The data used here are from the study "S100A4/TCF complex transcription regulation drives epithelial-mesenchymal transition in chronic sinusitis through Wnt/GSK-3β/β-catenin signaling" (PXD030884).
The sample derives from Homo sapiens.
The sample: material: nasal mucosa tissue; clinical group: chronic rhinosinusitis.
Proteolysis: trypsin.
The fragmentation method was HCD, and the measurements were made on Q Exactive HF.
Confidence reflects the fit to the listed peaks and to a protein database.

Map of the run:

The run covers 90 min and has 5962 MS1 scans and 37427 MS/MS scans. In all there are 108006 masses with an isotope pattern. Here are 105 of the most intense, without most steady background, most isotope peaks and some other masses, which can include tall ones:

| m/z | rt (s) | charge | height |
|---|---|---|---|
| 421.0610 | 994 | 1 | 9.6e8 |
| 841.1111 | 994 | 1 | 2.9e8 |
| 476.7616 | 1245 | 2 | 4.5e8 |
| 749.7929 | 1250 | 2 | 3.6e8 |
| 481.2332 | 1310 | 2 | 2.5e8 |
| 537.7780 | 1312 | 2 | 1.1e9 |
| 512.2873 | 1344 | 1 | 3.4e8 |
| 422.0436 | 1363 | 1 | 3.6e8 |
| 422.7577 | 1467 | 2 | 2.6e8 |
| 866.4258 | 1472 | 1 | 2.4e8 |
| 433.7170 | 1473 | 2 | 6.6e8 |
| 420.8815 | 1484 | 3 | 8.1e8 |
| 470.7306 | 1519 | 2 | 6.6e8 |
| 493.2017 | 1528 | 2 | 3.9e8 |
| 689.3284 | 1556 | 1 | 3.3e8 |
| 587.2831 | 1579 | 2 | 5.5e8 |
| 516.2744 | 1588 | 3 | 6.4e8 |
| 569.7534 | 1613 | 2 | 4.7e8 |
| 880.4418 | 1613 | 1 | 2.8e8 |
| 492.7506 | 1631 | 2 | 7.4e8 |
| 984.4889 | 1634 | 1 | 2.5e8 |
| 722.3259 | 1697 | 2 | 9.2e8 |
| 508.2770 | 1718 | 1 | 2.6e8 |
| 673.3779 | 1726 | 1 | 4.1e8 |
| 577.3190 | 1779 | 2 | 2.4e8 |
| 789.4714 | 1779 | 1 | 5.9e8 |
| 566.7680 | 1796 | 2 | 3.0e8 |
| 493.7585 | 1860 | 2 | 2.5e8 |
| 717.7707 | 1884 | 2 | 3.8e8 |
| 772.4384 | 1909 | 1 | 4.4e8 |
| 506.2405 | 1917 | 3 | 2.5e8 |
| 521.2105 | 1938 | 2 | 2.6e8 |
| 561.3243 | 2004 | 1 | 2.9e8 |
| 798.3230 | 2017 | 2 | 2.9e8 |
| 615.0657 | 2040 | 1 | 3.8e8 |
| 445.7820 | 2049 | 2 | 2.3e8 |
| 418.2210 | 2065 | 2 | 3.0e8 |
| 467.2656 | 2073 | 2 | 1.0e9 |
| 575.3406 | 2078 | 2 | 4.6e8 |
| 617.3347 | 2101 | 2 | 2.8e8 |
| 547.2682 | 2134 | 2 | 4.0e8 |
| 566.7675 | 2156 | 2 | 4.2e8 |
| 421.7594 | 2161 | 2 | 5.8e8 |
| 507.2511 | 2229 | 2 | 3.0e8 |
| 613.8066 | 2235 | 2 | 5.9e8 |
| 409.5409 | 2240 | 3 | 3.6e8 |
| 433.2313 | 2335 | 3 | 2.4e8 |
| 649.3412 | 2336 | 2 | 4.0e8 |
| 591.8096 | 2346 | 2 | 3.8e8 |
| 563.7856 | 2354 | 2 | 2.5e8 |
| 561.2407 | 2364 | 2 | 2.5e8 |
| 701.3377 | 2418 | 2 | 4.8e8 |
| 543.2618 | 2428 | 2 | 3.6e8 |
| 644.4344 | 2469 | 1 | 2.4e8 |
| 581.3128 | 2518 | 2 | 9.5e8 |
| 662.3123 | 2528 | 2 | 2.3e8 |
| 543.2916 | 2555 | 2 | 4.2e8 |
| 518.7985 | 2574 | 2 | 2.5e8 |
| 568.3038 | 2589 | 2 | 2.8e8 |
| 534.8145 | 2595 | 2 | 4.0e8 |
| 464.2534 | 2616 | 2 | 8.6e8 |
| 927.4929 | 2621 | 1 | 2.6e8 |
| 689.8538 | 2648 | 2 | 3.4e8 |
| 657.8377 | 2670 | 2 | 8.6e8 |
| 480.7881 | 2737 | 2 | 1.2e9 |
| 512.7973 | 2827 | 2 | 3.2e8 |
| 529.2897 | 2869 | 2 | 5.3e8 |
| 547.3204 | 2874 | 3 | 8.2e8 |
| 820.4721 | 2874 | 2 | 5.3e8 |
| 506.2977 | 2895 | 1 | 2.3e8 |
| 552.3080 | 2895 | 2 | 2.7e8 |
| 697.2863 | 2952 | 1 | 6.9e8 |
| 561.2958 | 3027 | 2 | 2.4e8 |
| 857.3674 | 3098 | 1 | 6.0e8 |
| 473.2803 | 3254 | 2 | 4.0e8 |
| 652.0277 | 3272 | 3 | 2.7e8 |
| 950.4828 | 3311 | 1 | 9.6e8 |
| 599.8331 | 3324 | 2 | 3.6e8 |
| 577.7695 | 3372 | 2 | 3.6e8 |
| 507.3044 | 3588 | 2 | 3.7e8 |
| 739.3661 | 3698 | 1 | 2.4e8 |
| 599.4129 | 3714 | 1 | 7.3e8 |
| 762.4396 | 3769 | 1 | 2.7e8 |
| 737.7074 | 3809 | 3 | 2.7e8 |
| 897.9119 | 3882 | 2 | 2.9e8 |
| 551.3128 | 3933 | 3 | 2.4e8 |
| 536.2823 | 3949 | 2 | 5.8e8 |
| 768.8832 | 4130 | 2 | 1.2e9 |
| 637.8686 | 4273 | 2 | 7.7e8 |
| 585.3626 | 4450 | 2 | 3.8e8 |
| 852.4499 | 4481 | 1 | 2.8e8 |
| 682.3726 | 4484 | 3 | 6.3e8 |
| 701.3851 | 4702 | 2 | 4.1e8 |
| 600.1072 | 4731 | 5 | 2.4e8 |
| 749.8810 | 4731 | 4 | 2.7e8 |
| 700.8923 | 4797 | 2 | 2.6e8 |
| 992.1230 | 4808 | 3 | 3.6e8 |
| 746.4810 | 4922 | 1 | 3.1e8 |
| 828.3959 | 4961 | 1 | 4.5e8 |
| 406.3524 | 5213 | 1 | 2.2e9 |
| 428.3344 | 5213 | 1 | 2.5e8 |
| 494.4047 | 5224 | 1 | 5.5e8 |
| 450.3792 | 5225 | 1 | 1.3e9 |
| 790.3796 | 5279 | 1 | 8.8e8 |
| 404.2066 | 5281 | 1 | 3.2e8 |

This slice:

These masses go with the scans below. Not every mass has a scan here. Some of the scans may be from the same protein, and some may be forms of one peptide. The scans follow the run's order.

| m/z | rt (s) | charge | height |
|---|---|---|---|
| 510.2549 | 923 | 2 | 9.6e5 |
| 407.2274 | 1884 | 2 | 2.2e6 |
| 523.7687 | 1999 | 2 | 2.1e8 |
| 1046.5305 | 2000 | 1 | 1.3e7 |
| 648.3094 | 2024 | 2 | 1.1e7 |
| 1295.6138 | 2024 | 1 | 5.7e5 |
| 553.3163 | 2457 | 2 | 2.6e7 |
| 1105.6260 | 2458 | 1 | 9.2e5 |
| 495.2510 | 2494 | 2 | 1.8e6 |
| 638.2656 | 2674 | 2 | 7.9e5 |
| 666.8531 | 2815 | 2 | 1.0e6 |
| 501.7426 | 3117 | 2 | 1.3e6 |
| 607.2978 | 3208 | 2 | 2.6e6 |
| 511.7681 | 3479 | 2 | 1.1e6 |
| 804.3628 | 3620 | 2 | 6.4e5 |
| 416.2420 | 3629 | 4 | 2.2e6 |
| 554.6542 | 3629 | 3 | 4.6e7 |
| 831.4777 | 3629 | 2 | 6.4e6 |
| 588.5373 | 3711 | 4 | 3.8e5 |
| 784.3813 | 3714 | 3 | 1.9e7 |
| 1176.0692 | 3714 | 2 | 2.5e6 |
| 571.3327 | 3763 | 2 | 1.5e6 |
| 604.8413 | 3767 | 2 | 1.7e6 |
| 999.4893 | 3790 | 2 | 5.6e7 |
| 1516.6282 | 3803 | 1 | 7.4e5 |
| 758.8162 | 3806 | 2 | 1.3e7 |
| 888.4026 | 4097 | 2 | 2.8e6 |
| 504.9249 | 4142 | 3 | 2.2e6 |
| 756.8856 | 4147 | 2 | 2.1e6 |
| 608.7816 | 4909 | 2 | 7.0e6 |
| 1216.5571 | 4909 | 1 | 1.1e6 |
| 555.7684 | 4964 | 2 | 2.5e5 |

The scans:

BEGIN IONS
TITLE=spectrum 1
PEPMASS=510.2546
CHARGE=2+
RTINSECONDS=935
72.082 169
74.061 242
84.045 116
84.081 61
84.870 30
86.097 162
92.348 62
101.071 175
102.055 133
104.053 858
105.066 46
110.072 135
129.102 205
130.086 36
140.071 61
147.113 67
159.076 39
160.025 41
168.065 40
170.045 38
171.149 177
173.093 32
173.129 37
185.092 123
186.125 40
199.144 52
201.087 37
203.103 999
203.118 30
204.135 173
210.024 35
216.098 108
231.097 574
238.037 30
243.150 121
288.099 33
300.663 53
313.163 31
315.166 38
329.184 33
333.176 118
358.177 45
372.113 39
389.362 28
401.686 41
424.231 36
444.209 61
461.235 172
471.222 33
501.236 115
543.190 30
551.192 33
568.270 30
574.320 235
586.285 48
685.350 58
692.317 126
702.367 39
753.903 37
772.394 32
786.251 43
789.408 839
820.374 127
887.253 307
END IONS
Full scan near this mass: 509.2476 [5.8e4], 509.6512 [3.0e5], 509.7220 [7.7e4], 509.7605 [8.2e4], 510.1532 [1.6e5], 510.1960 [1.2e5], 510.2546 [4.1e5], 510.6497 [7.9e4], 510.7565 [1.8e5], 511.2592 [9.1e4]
Top hit: TESQLQEGK - near certain
Peak labels: a1 = 74.061, imm E-H2O = 84.045, imm K-NH3 = 84.081, imm L/I = 86.097, imm Q = 101.071, imm E = 102.055, y1-H2O = 129.102, y1-NH3 = 130.086, y1 = 147.113, y2-H2O = 186.125, a2 = 203.103, y2 = 204.135, SQ internal = 216.098, b2 = 231.097, y3-H2O = 315.166, SQL internal = 329.184, y3 = 333.176, y4-NH3 = 444.209, y4 = 461.235, y5 = 574.320, y6-NH3 = 685.350, y7 = 789.408

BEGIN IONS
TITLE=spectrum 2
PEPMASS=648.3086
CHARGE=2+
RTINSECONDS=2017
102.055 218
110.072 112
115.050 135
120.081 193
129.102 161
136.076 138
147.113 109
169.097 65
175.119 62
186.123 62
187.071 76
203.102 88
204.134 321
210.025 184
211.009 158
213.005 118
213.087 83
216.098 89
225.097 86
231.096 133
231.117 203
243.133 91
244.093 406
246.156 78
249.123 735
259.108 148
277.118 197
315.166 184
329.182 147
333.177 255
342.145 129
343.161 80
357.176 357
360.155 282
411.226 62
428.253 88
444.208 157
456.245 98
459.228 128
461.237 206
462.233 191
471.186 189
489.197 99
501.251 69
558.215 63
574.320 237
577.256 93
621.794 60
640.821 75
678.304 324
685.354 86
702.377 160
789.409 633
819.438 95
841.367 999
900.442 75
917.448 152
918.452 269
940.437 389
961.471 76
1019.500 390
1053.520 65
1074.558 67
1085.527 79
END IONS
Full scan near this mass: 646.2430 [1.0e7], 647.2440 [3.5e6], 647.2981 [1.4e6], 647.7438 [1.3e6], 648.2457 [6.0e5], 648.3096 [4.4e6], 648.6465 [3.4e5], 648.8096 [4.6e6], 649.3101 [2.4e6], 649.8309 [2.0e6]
Relative to scan 1, this peptide measures about 276.11 Da heavier. Recurring here: that scan's y1, y2, y3, y4, y5 and y7.
Top hit: EFTESQLQEGK - near certain
Peak labels: a1 = 102.055, imm F = 120.081, y1-H2O = 129.102, y1 = 147.113, y2-H2O = 186.123, EG internal = 187.071, TE-CO internal = 203.102, y2 = 204.134, TE-H2O internal = 213.087, SQ internal = 216.098, TE internal = 231.096, a2 = 249.123, b2-H2O = 259.108, b2 = 277.118, y3-H2O = 315.166, SQL internal = 329.182, y3 = 333.177, b3-H2O = 360.155, y4-NH3 = 444.208, y4 = 461.237, b4-H2O = 489.197, y9-H2O++ = 501.251, y5 = 574.320, y6-NH3 = 685.354, y6 = 702.377, y7 = 789.409, y8-H2O = 900.442, y8 = 918.452, y9 = 1019.500

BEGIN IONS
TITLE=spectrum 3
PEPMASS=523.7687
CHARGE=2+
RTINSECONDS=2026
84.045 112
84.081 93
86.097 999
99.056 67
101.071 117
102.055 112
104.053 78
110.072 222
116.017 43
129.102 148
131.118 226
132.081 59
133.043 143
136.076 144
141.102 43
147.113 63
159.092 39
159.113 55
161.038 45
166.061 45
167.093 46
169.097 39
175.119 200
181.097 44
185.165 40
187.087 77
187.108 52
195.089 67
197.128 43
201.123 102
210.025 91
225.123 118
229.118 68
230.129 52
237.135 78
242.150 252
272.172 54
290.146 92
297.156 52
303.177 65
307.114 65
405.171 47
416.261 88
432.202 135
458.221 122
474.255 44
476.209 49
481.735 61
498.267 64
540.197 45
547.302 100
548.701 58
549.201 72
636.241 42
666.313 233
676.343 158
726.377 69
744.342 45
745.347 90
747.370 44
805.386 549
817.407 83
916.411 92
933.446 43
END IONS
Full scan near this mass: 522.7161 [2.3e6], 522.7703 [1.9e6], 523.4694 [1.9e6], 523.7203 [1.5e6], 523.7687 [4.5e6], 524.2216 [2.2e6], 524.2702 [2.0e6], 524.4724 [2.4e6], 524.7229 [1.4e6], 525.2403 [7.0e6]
Top hit: LQEEMLQR - near certain
Peak labels: imm E-H2O = 84.045, imm L/I = 86.097, imm Q = 101.071, imm E = 102.055, imm M = 104.053, y1 = 175.119, b2-NH3 = 225.123, b2 = 242.150, y2 = 303.177, y3 = 416.261, y7-H2O++ = 458.221, y4 = 547.302, y5 = 676.343, y6 = 805.386, y7-NH3 = 916.411, y7 = 933.446

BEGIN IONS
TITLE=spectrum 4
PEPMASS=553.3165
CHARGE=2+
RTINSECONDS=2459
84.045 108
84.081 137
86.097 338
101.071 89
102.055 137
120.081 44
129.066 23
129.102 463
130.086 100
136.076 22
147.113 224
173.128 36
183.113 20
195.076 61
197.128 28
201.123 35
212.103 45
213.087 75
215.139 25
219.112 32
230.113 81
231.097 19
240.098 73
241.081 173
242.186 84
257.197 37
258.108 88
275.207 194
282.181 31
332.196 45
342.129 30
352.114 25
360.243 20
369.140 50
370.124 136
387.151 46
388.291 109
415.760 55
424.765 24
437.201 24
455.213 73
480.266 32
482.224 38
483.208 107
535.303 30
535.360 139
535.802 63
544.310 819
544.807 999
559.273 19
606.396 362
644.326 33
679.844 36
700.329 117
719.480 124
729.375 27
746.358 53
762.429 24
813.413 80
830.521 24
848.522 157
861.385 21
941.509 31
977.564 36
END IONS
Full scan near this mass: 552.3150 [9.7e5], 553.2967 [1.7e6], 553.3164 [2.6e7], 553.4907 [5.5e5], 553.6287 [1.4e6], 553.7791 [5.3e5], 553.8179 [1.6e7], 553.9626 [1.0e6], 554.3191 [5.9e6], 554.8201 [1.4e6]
Top hit: QEEIAFLKK - near certain
Peak labels: imm E-H2O = 84.045, imm K-NH3 = 84.081, imm L/I = 86.097, a1 = 101.071, imm E = 102.055, imm F = 120.081, y1-H2O = 129.102, y1-NH3 = 130.086, y1 = 147.113, AF internal = 219.112, a2 = 230.113, b2-H2O = 240.098, b2-NH3 = 241.081, LK internal = 242.186, y2-H2O = 257.197, b2 = 258.108, y2 = 275.207, IAF internal = 332.196, y6++ = 360.243, b3-H2O = 369.140, b3-NH3 = 370.124, b3 = 387.151, y3 = 388.291, y7-H2O++ = 415.760, y7++ = 424.765, b8++ = 480.266, b4-H2O = 482.224, b4-NH3 = 483.208, y4 = 535.360, prec-H2O++ = 544.310, prec-NH3++ = 544.807, y5 = 606.396, b6-H2O = 700.329, y6 = 719.480, b7-H2O = 813.413, y7 = 848.522, b8-H2O = 941.509, y8 = 977.564

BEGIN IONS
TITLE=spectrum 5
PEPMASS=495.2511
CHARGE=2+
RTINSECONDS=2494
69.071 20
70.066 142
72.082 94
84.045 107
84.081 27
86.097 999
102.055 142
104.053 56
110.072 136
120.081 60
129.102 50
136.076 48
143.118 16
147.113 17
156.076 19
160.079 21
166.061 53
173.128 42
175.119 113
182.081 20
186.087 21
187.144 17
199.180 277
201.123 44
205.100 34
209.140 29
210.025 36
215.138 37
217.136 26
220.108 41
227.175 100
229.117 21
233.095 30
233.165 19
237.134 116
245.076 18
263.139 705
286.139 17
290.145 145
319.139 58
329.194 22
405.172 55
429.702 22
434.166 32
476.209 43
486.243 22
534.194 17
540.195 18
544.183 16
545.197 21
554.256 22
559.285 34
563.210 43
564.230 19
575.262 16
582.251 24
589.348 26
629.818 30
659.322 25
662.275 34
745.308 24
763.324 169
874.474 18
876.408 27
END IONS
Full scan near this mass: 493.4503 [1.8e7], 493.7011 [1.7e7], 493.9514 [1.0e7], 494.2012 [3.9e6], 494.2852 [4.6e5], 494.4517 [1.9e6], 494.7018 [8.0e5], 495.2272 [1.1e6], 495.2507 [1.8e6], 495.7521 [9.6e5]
Top hit: ILTVEDHY - near certain
Peak labels: imm V = 72.082, imm E-H2O = 84.045, imm L/I = 86.097, imm E = 102.055, imm H = 110.072, imm Y = 136.076, TV-CO internal = 173.128, y1 = 182.081, LT-CO internal = 187.144, a2 = 199.180, TV internal = 201.123, LT internal = 215.138, b2 = 227.175, VE internal = 229.117, ED internal = 245.076, y2 = 319.139, y7-H2O++ = 429.702, y3 = 434.166, prec-H2O++ = 486.243, y4-H2O = 545.197, y4 = 563.210, y5 = 662.275, y6-H2O = 745.308, y6 = 763.324, y7 = 876.408

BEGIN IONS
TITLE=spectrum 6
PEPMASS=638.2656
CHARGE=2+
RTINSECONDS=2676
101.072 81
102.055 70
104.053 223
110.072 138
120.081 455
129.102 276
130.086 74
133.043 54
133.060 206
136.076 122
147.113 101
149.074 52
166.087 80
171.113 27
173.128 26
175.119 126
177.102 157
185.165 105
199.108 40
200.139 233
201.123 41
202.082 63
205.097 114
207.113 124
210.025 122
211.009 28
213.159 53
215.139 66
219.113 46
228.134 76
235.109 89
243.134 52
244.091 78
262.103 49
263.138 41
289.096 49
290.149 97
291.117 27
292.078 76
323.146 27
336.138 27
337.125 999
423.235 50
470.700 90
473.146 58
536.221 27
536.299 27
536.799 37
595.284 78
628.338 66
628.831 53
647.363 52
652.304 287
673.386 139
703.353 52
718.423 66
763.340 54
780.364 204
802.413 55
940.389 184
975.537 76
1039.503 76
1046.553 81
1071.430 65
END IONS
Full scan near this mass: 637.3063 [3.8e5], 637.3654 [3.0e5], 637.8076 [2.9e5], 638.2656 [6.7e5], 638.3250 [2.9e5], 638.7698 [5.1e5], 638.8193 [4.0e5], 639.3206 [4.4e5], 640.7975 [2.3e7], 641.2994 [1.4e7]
Top hit: GFMC[+57.0215]QGGDFTR - near certain
Peak labels: imm Q = 101.072, imm M = 104.053, imm F = 120.081, imm C(cam) = 133.043, y1 = 175.119, a2 = 177.102, b2 = 205.097, b3 = 336.138, y3 = 423.235, y8++ = 470.700, y9++ = 536.221, y5 = 595.284, y6 = 652.304, y7-NH3 = 763.340, y7 = 780.364, y8 = 940.389, y9 = 1071.430

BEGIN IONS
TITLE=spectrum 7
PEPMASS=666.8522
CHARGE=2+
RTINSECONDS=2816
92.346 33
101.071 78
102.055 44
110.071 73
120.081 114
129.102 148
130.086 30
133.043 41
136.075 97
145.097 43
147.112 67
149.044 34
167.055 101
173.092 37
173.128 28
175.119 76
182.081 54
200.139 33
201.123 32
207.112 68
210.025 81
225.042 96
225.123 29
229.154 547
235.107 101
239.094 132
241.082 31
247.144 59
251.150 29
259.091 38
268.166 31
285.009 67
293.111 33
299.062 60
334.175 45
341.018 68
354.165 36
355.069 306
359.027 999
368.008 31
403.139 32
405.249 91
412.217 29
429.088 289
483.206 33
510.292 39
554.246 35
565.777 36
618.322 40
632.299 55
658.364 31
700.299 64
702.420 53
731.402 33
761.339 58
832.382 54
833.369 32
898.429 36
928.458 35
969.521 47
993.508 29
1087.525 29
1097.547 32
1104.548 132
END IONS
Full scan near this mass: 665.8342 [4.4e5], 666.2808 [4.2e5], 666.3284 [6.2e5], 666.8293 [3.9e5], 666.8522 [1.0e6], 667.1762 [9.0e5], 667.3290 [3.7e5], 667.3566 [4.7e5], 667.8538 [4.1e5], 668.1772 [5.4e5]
Top hit: KIYPTVNC[+57.0215]QPL - toss-up
Peak labels: imm Q = 101.071, imm C(cam) = 133.043, imm Y = 136.075, y2 = 229.154, b3 = 405.249, b6 = 702.420, y8 = 928.458, b9-NH3 = 1087.525, b9 = 1104.548

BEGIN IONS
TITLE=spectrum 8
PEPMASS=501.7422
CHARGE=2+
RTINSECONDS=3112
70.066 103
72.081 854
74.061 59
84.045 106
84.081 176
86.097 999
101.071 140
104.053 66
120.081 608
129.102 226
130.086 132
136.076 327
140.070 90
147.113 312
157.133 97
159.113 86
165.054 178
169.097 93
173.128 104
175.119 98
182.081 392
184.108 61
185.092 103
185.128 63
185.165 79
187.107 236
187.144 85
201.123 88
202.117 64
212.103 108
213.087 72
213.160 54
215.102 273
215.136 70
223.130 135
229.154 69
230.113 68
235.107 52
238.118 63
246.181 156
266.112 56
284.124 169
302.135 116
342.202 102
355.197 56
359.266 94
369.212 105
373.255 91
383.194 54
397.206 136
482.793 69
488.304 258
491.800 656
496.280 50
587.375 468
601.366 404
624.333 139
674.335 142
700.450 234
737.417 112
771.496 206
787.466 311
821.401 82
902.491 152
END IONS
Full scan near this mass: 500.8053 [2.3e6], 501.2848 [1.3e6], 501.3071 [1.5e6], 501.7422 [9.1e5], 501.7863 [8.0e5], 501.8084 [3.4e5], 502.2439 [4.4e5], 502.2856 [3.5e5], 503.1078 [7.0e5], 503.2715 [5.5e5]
Top hit: KTSLEDFY - long shot
Peak labels: imm T = 74.061, imm E-H2O = 84.045, imm K-NH3 = 84.081, imm L/I = 86.097, imm F = 120.081, imm Y = 136.076, y1 = 182.081, b6 = 674.335, b7 = 821.401

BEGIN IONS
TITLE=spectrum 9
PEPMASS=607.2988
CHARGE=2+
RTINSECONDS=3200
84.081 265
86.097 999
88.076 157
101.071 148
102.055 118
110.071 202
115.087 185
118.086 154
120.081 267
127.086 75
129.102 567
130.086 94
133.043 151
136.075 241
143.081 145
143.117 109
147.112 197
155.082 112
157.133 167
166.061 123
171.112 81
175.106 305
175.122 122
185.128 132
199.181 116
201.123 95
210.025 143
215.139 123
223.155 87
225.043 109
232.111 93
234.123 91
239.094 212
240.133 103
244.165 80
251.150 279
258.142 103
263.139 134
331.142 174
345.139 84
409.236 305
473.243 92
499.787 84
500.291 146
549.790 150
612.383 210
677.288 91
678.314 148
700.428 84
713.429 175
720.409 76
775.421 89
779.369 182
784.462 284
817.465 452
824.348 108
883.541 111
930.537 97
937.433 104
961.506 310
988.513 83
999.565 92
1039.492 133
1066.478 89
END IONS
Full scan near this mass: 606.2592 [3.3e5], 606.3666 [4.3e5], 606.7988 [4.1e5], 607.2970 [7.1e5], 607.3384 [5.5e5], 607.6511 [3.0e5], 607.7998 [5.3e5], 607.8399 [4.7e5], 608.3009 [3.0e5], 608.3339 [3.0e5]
Top hit: KFYGPEGPYGV - toss-up
Peak labels: imm K-NH3 = 84.081, imm E = 102.055, y1 = 118.086, imm F = 120.081, imm Y = 136.075, y2 = 175.106, b7 = 779.369, b9 = 1039.492

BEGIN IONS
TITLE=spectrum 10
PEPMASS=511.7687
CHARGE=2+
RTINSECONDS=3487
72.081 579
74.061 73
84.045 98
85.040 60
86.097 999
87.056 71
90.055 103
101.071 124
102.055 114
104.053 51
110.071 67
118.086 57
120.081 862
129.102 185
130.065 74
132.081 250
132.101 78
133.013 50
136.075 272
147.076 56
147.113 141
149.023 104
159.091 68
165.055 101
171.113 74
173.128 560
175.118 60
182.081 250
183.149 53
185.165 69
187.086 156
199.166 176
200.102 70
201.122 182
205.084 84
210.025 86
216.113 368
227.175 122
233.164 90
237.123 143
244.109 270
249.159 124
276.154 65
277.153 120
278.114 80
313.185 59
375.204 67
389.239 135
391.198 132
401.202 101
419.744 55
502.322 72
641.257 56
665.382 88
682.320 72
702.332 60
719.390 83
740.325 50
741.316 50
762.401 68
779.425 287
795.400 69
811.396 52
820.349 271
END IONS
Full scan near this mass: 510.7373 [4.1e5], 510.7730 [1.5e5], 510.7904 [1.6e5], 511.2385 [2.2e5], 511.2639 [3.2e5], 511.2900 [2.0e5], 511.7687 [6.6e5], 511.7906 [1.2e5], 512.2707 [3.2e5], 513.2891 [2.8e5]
Top hit: GWNYILEK - near certain
Peak labels: imm E-H2O = 84.045, imm L/I = 86.097, imm N = 87.056, imm E = 102.055, y1-H2O = 129.102, imm Y = 136.075, y1 = 147.113, imm W = 159.091, a2 = 216.113, b2 = 244.109, y2 = 276.154, y3 = 389.239, NYI internal = 391.198, y4 = 502.322, y5 = 665.382, y6-NH3 = 762.401, y6 = 779.425

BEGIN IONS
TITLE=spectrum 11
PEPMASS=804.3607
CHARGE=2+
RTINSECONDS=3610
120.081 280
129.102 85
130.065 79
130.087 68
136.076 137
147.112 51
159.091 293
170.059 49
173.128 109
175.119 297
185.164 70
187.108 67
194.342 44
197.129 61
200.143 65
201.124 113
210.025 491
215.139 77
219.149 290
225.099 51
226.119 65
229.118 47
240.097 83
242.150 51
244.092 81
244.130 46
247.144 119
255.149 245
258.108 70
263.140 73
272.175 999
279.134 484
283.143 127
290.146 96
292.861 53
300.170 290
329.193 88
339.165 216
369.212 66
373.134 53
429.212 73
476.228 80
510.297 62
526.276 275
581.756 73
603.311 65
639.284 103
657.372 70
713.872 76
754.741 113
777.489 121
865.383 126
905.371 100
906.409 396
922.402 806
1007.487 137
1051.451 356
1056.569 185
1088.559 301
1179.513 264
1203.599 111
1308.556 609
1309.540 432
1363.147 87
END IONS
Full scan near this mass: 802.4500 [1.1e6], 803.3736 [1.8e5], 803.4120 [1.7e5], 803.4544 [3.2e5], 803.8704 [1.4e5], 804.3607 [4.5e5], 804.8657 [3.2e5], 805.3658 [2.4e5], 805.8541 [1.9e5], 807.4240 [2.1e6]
Top hit: WIEQEGPEYWDR - near certain
Peak labels: imm Y = 136.076, imm W = 159.091, y1 = 175.119, EQ-H2O internal = 240.097, EQ internal = 258.108, a2 = 272.175, y2 = 290.146, b2 = 300.170, b3 = 429.212, y3 = 476.228, y4 = 639.284, y6 = 865.383, y7-NH3 = 905.371, y7 = 922.402, y8 = 1051.451, y9 = 1179.513, y10 = 1308.556

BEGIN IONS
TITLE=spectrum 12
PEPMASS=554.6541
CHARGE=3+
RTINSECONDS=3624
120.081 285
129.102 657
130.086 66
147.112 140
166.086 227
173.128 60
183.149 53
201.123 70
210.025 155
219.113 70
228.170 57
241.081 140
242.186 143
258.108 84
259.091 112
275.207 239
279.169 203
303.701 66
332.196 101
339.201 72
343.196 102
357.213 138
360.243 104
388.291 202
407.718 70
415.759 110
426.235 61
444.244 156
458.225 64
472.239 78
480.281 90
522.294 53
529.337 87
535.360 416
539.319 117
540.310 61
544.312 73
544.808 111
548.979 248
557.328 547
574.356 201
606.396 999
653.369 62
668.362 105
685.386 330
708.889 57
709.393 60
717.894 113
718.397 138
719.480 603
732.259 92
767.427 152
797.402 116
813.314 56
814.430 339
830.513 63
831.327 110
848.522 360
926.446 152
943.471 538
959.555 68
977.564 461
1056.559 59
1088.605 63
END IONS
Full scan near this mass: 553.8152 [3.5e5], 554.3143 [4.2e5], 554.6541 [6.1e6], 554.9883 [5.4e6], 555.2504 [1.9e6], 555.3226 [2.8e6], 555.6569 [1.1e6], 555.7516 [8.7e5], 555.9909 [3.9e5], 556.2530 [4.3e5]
Compared with scan 4, this peptide measures about 556.32 Da heavier. The peaks in common include that scan's y2, y3, y4, y5, y6, y6++, y7 and y8. Moved by the same mass: that scan's b2 to 814.430 (b7 here), b3 to 943.471 (b8 here).
Top hit: KVESLQEEIAFLKK - near certain
Peak labels: imm F = 120.081, y1-H2O = 129.102, y1-NH3 = 130.086, y1 = 147.112, SL-CO internal = 173.128, SL internal = 201.123, AF internal = 219.113, b2 = 228.170, EE-H2O internal = 241.081, LK internal = 242.186, QE internal = 258.108, EE internal = 259.091, y2 = 275.207, b5++ = 279.169, y5++ = 303.701, IAF internal = 332.196, b3-H2O = 339.201, b6++ = 343.196, b3 = 357.213, y6++ = 360.243, y3 = 388.291, b7++ = 407.718, y7-H2O++ = 415.759, b4-H2O = 426.235, b4 = 444.244, ESLQ internal = 458.225, b8++ = 472.239, y8-H2O++ = 480.281, a5 = 529.337, y4 = 535.360, b5-H2O = 539.319, y9-H2O++ = 544.312, prec-NH3+++ = 548.979, b5 = 557.328, y5 = 606.396, y11++ = 653.369, b6-NH3 = 668.362, b6 = 685.386, y12-H2O++ = 708.889, y12-H2O++ iso1 = 709.393, y12++ = 717.894, y12++ iso1 = 718.397, y6 = 719.480, y13++ = 767.427, b7-NH3 = 797.402, b7 = 814.430, y7-H2O = 830.513, y7 = 848.522, b8-NH3 = 926.446, b8 = 943.471, y8-H2O = 959.555, y8 = 977.564, b9 = 1056.559, y9-NH3 = 1088.605

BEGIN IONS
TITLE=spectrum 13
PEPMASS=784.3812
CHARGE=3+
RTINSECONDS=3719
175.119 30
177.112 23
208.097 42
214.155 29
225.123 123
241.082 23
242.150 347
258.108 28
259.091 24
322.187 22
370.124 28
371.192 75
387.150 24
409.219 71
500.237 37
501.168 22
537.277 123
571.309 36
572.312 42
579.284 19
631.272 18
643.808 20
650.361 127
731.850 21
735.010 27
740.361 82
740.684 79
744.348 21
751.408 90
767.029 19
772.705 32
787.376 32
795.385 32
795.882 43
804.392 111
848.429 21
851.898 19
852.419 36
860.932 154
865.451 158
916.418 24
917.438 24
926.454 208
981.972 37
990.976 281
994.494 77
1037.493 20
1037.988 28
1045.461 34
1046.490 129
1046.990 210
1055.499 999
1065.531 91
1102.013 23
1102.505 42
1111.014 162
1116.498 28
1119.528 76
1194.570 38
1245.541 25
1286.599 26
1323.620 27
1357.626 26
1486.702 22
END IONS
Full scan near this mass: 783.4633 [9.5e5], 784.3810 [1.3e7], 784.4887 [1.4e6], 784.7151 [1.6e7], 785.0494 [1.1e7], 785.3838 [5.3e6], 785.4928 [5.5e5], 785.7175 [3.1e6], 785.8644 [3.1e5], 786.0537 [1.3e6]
Top hit: LQEEMLQREEAENTLQSFR - near certain
Peak labels: y1 = 175.119, a2 = 214.155, b2-NH3 = 225.123, EE-H2O internal = 241.082, b2 = 242.150, QE internal = 258.108, EE internal = 259.091, y2 = 322.187, b3 = 371.192, QEE internal = 387.150, y3 = 409.219, b4 = 500.237, y4 = 537.277, b9++ = 579.284, b5 = 631.272, b10++ = 643.808, y5 = 650.361, y12-NH3++ = 731.850, y12++ = 740.361, y6 = 751.408, y13-H2O++ = 795.385, y13-NH3++ = 795.882, y13++ = 804.392, y7-NH3 = 848.429, y14-NH3++ = 852.419, y14++ = 860.932, y7 = 865.451, y15++ = 926.454, y16-H2O++ = 981.972, y16++ = 990.976, y8 = 994.494, y17-H2O++ = 1046.490, y17-NH3++ = 1046.990, y17++ = 1055.499, y9 = 1065.531, y18-NH3++ = 1111.014, y18++ = 1119.528, y10 = 1194.570, b10 = 1286.599, y11 = 1323.620

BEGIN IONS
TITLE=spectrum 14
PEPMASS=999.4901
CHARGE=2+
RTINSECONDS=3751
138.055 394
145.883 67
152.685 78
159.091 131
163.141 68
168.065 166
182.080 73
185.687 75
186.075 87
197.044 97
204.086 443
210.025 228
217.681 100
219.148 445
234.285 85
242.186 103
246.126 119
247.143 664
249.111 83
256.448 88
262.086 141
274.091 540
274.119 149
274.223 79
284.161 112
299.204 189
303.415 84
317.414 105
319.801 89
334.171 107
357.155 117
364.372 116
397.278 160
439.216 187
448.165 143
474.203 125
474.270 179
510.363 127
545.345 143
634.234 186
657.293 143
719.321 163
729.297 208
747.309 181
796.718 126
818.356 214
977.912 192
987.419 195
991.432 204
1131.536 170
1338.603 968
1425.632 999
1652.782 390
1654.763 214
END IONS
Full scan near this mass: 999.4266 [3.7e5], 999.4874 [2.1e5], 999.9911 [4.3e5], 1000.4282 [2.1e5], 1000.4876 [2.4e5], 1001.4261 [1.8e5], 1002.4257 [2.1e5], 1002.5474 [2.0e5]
Top hit: VFVGGLSPDTSEEQIKEY - very likely
Peak labels: y1 = 182.080, a2 = 219.148, b2 = 247.143, y3 = 439.216, y11 = 1338.603, y12 = 1425.632

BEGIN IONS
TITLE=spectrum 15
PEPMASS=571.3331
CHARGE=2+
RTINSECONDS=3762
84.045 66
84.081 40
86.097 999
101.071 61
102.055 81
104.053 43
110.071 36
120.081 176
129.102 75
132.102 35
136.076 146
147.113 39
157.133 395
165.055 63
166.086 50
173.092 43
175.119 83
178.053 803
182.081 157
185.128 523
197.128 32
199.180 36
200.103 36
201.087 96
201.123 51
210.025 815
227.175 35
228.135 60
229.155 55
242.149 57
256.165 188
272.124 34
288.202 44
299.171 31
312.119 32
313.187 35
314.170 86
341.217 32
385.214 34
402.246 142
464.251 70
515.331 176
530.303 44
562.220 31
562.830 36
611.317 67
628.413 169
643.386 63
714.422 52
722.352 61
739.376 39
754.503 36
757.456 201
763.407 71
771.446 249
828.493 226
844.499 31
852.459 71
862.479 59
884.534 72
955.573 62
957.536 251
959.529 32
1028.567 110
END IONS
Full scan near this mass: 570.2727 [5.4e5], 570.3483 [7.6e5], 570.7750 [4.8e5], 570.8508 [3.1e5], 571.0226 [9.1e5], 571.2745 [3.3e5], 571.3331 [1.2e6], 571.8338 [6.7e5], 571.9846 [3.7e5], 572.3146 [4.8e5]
Top hit: LAEAELLNLR - near certain
Peak labels: imm E-H2O = 84.045, imm L/I = 86.097, imm E = 102.055, a2 = 157.133, AE-CO internal = 173.092, y1 = 175.119, b2 = 185.128, LL-CO internal = 199.180, AE internal = 201.087, LL internal = 227.175, LN internal = 228.135, AEA internal = 272.124, y2 = 288.202, b3 = 314.170, LLN internal = 341.217, y3 = 402.246, y4 = 515.331, y5 = 628.413, y6 = 757.456, y7 = 828.493, y8 = 957.536, y9 = 1028.567

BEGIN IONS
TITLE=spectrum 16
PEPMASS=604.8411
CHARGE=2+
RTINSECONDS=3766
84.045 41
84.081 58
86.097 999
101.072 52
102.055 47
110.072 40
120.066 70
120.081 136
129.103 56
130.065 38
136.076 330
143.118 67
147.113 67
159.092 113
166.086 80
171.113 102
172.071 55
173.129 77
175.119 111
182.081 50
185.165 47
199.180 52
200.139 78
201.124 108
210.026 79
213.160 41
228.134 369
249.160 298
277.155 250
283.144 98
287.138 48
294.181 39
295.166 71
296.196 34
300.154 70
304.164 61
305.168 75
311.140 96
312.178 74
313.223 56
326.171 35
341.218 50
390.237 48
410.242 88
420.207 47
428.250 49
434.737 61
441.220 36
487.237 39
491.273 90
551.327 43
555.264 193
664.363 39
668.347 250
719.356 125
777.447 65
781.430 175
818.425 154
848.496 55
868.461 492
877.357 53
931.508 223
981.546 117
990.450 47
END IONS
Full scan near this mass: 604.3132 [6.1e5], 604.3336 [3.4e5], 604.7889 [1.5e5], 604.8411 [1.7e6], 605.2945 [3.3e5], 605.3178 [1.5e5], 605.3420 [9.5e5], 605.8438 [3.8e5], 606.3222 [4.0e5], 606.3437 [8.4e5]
Top hit: NLLSVGHPPFK - very likely
Peak labels: imm K-NH3 = 84.081, imm L/I = 86.097, imm H = 110.072, imm F = 120.081, y1-H2O = 129.103, y1 = 147.113, LS-CO internal = 173.129, a2 = 200.139, LS internal = 201.124, b2 = 228.134, y2-NH3 = 277.155, y2 = 294.181, a3 = 313.223, b3 = 341.218, b4-H2O = 410.242, b4 = 428.250, y8++ = 434.737, y9++ = 491.273, y7 = 781.430, y8 = 868.461, y9 = 981.546

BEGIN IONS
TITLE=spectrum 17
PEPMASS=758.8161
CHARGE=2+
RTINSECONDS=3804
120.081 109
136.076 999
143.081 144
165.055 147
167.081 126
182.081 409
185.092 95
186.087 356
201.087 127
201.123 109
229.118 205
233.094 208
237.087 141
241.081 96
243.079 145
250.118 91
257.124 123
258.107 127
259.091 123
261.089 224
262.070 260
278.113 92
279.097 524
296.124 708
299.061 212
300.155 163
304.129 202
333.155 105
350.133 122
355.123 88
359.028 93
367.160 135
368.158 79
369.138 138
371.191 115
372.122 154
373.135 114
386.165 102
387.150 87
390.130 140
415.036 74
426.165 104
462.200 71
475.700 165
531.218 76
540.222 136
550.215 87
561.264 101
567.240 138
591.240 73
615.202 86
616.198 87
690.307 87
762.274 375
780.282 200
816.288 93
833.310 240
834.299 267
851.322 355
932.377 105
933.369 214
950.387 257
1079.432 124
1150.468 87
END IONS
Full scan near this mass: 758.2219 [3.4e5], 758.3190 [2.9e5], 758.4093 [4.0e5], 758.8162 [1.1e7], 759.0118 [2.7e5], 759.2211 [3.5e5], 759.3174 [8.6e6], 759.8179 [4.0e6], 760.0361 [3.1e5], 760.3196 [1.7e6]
Top hit: EMEENFAVEAANY - near certain
Peak labels: imm F = 120.081, imm Y = 136.076, AA internal = 143.081, y1 = 182.081, AN internal = 186.087, EA internal = 201.087, VE-CO internal = 201.123, VE internal = 229.118, a2 = 233.094, EE-H2O internal = 241.081, b2-H2O = 243.079, AAN internal = 257.124, EE internal = 259.091, b2 = 261.089, y2-H2O = 278.113, y2-NH3 = 279.097, y2 = 296.124, AVE internal = 300.155, NFA internal = 333.155, y3-NH3 = 350.133, EEN-H2O internal = 355.123, y3 = 367.160, AVEA internal = 371.191, b3-H2O = 372.122, EEN internal = 373.135, EAAN internal = 386.165, b3 = 390.130, ENFA internal = 462.200, y5-NH3 = 550.215, y5 = 567.240, b5-H2O = 615.202, b6-H2O = 762.274, b6 = 780.282, b7-H2O = 833.310, b7-NH3 = 834.299, b7 = 851.322, b8-H2O = 932.377, b8-NH3 = 933.369, b8 = 950.387, b9 = 1079.432, b10 = 1150.468

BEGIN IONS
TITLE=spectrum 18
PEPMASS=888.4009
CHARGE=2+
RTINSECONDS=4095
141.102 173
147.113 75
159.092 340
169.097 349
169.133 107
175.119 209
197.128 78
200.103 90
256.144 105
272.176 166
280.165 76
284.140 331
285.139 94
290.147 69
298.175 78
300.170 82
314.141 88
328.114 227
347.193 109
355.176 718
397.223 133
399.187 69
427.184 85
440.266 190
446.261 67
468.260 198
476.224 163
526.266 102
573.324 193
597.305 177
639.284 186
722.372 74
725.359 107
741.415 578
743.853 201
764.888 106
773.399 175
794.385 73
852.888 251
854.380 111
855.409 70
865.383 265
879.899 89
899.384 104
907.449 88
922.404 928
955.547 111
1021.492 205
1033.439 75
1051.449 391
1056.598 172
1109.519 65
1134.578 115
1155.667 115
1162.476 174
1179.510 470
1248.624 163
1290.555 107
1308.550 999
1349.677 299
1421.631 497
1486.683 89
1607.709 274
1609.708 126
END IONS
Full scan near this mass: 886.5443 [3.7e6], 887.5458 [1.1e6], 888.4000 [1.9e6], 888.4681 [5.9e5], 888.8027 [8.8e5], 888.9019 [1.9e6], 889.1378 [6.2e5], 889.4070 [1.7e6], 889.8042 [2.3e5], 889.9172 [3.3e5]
Against scan 11, the neutral mass is about 168.08 Da heavier. Recurring here: that scan's y2, y3, y4, y6, y7, y8, y9 and y10. Shifted by that mass: that scan's b2 to 468.260 (b4 here), b3 to 597.305 (b5 here).
Top hit: APWIEQEGPEYWDR - near certain
Peak labels: a2 = 141.102, imm W = 159.092, b2 = 169.097, y1 = 175.119, PW-CO internal = 256.144, WI-CO internal = 272.176, PW internal = 284.140, y2 = 290.147, WI internal = 300.170, b3 = 355.176, PWI internal = 397.223, a4 = 440.266, b4 = 468.260, y3 = 476.224, PWIE internal = 526.266, b5 = 597.305, y4 = 639.284, b6 = 725.359, y13++ = 852.888, y6 = 865.383, prec-NH3++ = 879.899, y7 = 922.404, y8-H2O = 1033.439, y8 = 1051.449, y9-NH3 = 1162.476, y9 = 1179.510, y10 = 1308.550, y11 = 1421.631, y12 = 1607.709

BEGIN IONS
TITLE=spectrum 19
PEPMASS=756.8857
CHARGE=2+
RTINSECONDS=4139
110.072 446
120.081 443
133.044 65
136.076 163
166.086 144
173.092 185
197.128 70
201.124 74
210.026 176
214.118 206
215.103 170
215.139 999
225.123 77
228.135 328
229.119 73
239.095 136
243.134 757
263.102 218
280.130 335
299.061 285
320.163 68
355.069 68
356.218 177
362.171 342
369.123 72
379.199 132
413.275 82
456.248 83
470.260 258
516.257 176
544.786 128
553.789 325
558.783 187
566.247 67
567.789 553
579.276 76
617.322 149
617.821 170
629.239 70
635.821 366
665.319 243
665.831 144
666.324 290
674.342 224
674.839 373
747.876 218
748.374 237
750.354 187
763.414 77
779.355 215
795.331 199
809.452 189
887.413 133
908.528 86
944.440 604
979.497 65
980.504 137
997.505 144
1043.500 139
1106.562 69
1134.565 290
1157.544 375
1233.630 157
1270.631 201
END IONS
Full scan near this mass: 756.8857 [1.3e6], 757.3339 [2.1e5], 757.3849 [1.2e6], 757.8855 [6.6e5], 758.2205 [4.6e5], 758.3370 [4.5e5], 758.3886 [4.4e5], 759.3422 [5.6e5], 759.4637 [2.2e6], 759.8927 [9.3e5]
Top hit: EIINVGHSFHVNF - near certain
Peak labels: imm H = 110.072, imm F = 120.081, y1 = 166.086, NV internal = 214.118, a2 = 215.139, b2-H2O = 225.123, IN internal = 228.135, b2 = 243.134, y2-NH3 = 263.102, y2 = 280.130, b3 = 356.218, y3-NH3 = 362.171, y3 = 379.199, b4 = 470.260, y4 = 516.257, b10-H2O++ = 558.783, b10++ = 567.789, y10++ = 579.276, b11++ = 617.322, b11++ iso1 = 617.821, y11++ = 635.821, b12-NH3++ = 665.831, b12++ = 674.342, prec-H2O++ = 747.876, prec-NH3++ = 748.374, y6 = 750.354, b7 = 763.414, y7 = 887.413, y8 = 944.440, b9-H2O = 979.497, b9 = 997.505, y9 = 1043.500, b10 = 1134.565, y10 = 1157.544, b11 = 1233.630, y11 = 1270.631

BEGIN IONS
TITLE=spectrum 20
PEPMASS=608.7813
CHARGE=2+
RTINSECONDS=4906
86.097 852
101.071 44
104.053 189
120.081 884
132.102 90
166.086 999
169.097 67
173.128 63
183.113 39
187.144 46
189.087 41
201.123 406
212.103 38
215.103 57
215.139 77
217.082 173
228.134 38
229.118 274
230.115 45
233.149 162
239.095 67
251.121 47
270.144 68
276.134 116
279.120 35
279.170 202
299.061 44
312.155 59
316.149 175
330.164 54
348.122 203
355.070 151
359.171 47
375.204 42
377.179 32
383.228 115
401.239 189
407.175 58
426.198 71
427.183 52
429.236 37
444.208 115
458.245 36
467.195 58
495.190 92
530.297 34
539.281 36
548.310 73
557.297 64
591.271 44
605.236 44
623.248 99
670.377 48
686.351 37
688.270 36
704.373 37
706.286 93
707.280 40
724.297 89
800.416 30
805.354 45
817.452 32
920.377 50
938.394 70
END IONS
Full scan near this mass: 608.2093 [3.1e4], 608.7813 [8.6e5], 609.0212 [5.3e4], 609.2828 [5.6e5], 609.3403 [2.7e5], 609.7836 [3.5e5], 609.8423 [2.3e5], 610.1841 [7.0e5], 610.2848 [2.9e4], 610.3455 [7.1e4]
Top hit: TDMFQTVDLF - near certain
Peak labels: imm L/I = 86.097, imm Q = 101.071, imm M = 104.053, imm F = 120.081, y1 = 166.086, TV-CO internal = 173.128, TV-H2O internal = 183.113, a2 = 189.087, TV internal = 201.123, QT-H2O internal = 212.103, VD internal = 215.103, b2 = 217.082, DL internal = 229.118, QT internal = 230.115, FQ internal = 276.134, y2 = 279.170, TVD internal = 316.149, b3 = 348.122, FQT-H2O internal = 359.171, FQT internal = 377.179, MFQ internal = 407.175, TVDL internal = 429.236, QTVD internal = 444.208, a4 = 467.195, b4 = 495.190, b5-H2O = 605.236, b5 = 623.248, b6-H2O = 706.286, b6 = 724.297, b7-H2O = 805.354, b8-H2O = 920.377, b8 = 938.394

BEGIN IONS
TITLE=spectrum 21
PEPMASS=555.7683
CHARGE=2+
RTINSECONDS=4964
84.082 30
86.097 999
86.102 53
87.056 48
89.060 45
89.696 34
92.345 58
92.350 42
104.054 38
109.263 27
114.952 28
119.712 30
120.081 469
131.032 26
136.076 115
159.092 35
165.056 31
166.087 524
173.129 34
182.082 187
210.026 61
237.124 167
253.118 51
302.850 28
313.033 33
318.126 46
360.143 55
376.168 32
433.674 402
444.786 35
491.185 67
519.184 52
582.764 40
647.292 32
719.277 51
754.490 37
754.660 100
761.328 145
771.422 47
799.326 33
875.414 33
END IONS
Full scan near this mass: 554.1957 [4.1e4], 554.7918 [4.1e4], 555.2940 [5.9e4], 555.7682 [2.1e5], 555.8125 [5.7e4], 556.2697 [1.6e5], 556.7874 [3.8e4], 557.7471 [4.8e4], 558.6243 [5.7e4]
Top hit: MWSIENIAF - near certain
Peak labels: imm L/I = 86.097, imm N = 87.056, imm M = 104.054, imm F = 120.081, imm W = 159.092, y1 = 166.087, y2 = 237.124, b2 = 318.126, b5 = 647.292, b6 = 761.328

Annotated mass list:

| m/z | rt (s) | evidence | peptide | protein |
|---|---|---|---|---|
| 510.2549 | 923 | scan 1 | TESQLQEGK | TAGLN |
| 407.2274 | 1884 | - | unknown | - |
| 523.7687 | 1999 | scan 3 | LQEEMLQR | VIM |
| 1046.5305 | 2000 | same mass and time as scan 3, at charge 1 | LQEEMLQR | VIM |
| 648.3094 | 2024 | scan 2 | EFTESQLQEGK | TAGLN |
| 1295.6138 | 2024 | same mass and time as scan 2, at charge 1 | EFTESQLQEGK | TAGLN |
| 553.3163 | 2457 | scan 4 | QEEIAFLKK | VIM |
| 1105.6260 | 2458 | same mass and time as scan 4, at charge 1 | QEEIAFLKK | VIM |
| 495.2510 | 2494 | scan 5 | ILTVEDHY | TKT (or a close relative) |
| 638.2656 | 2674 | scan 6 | GFMC[+57.0215]QGGDFTR | PPIA (or a close relative) |
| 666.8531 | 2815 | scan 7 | KIYPTVNC[+57.0215]QPL (only a guess) | KNG1, if the peptide is right |
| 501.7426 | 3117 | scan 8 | KTSLEDFY (only a guess) | SERPINF1, if the peptide is right |
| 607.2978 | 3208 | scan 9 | KFYGPEGPYGV (uncertain) | PGRMC1, if the peptide is right |
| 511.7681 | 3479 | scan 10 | GWNYILEK | NAMPT |
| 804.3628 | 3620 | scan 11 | WIEQEGPEYWDR | HLA-B |
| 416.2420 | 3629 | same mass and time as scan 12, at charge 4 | KVESLQEEIAFLKK | VIM |
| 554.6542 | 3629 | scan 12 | KVESLQEEIAFLKK | VIM |
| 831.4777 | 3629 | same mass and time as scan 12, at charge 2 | KVESLQEEIAFLKK | VIM |
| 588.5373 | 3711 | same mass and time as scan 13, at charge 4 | LQEEMLQREEAENTLQSFR | VIM |
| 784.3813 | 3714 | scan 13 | LQEEMLQREEAENTLQSFR | VIM |
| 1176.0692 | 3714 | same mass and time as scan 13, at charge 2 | LQEEMLQREEAENTLQSFR | VIM |
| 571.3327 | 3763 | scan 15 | LAEAELLNLR | TKT |
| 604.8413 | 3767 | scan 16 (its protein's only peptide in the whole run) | NLLSVGHPPFK | ZNF226 (rests on one peptide) |
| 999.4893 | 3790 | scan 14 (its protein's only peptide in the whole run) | VFVGGLSPDTSEEQIKEY | HNRNPDL (rests on one peptide) |
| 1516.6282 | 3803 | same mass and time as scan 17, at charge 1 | EMEENFAVEAANY | VIM |
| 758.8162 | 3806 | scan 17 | EMEENFAVEAANY | VIM |
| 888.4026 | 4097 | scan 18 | APWIEQEGPEYWDR | HLA-B |
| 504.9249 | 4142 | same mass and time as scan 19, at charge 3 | EIINVGHSFHVNF | CA1 |
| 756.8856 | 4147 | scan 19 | EIINVGHSFHVNF | CA1 |
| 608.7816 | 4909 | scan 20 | TDMFQTVDLF | TAGLN |
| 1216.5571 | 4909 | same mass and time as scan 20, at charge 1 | TDMFQTVDLF | TAGLN |
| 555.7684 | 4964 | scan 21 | MWSIENIAF | NAMPT |

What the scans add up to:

- Scans 1, 2 and 20: 3 peptides of Transgelin (TAGLN, Q01995). These scans cover residues 109-118 and 162-172 of its 201 residues.
- Scans 3, 4, 12, 13 and 17: 5 peptides of Vimentin (VIM, P08670). These scans cover residues 189-207, 223-236 and 346-358 of its 466 residues.
- Scans 5 and 15: 2 peptides of Transketolase (TKT, P29401). These scans cover residues 92-101 and 556-563 of its 623 residues. 1 of the peptides could also come from a close relative.
- Scans 10 and 21: 2 peptides of Nicotinamide phosphoribosyltransferase (NAMPT, P43490). These scans cover residues 100-107 and 372-380 of its 491 residues.
- Scans 11 and 18: 2 peptides of HLA class I histocompatibility antigen, B alpha chain (HLA-B, P01889). These scans cover residues 73-86 of its 362 residues.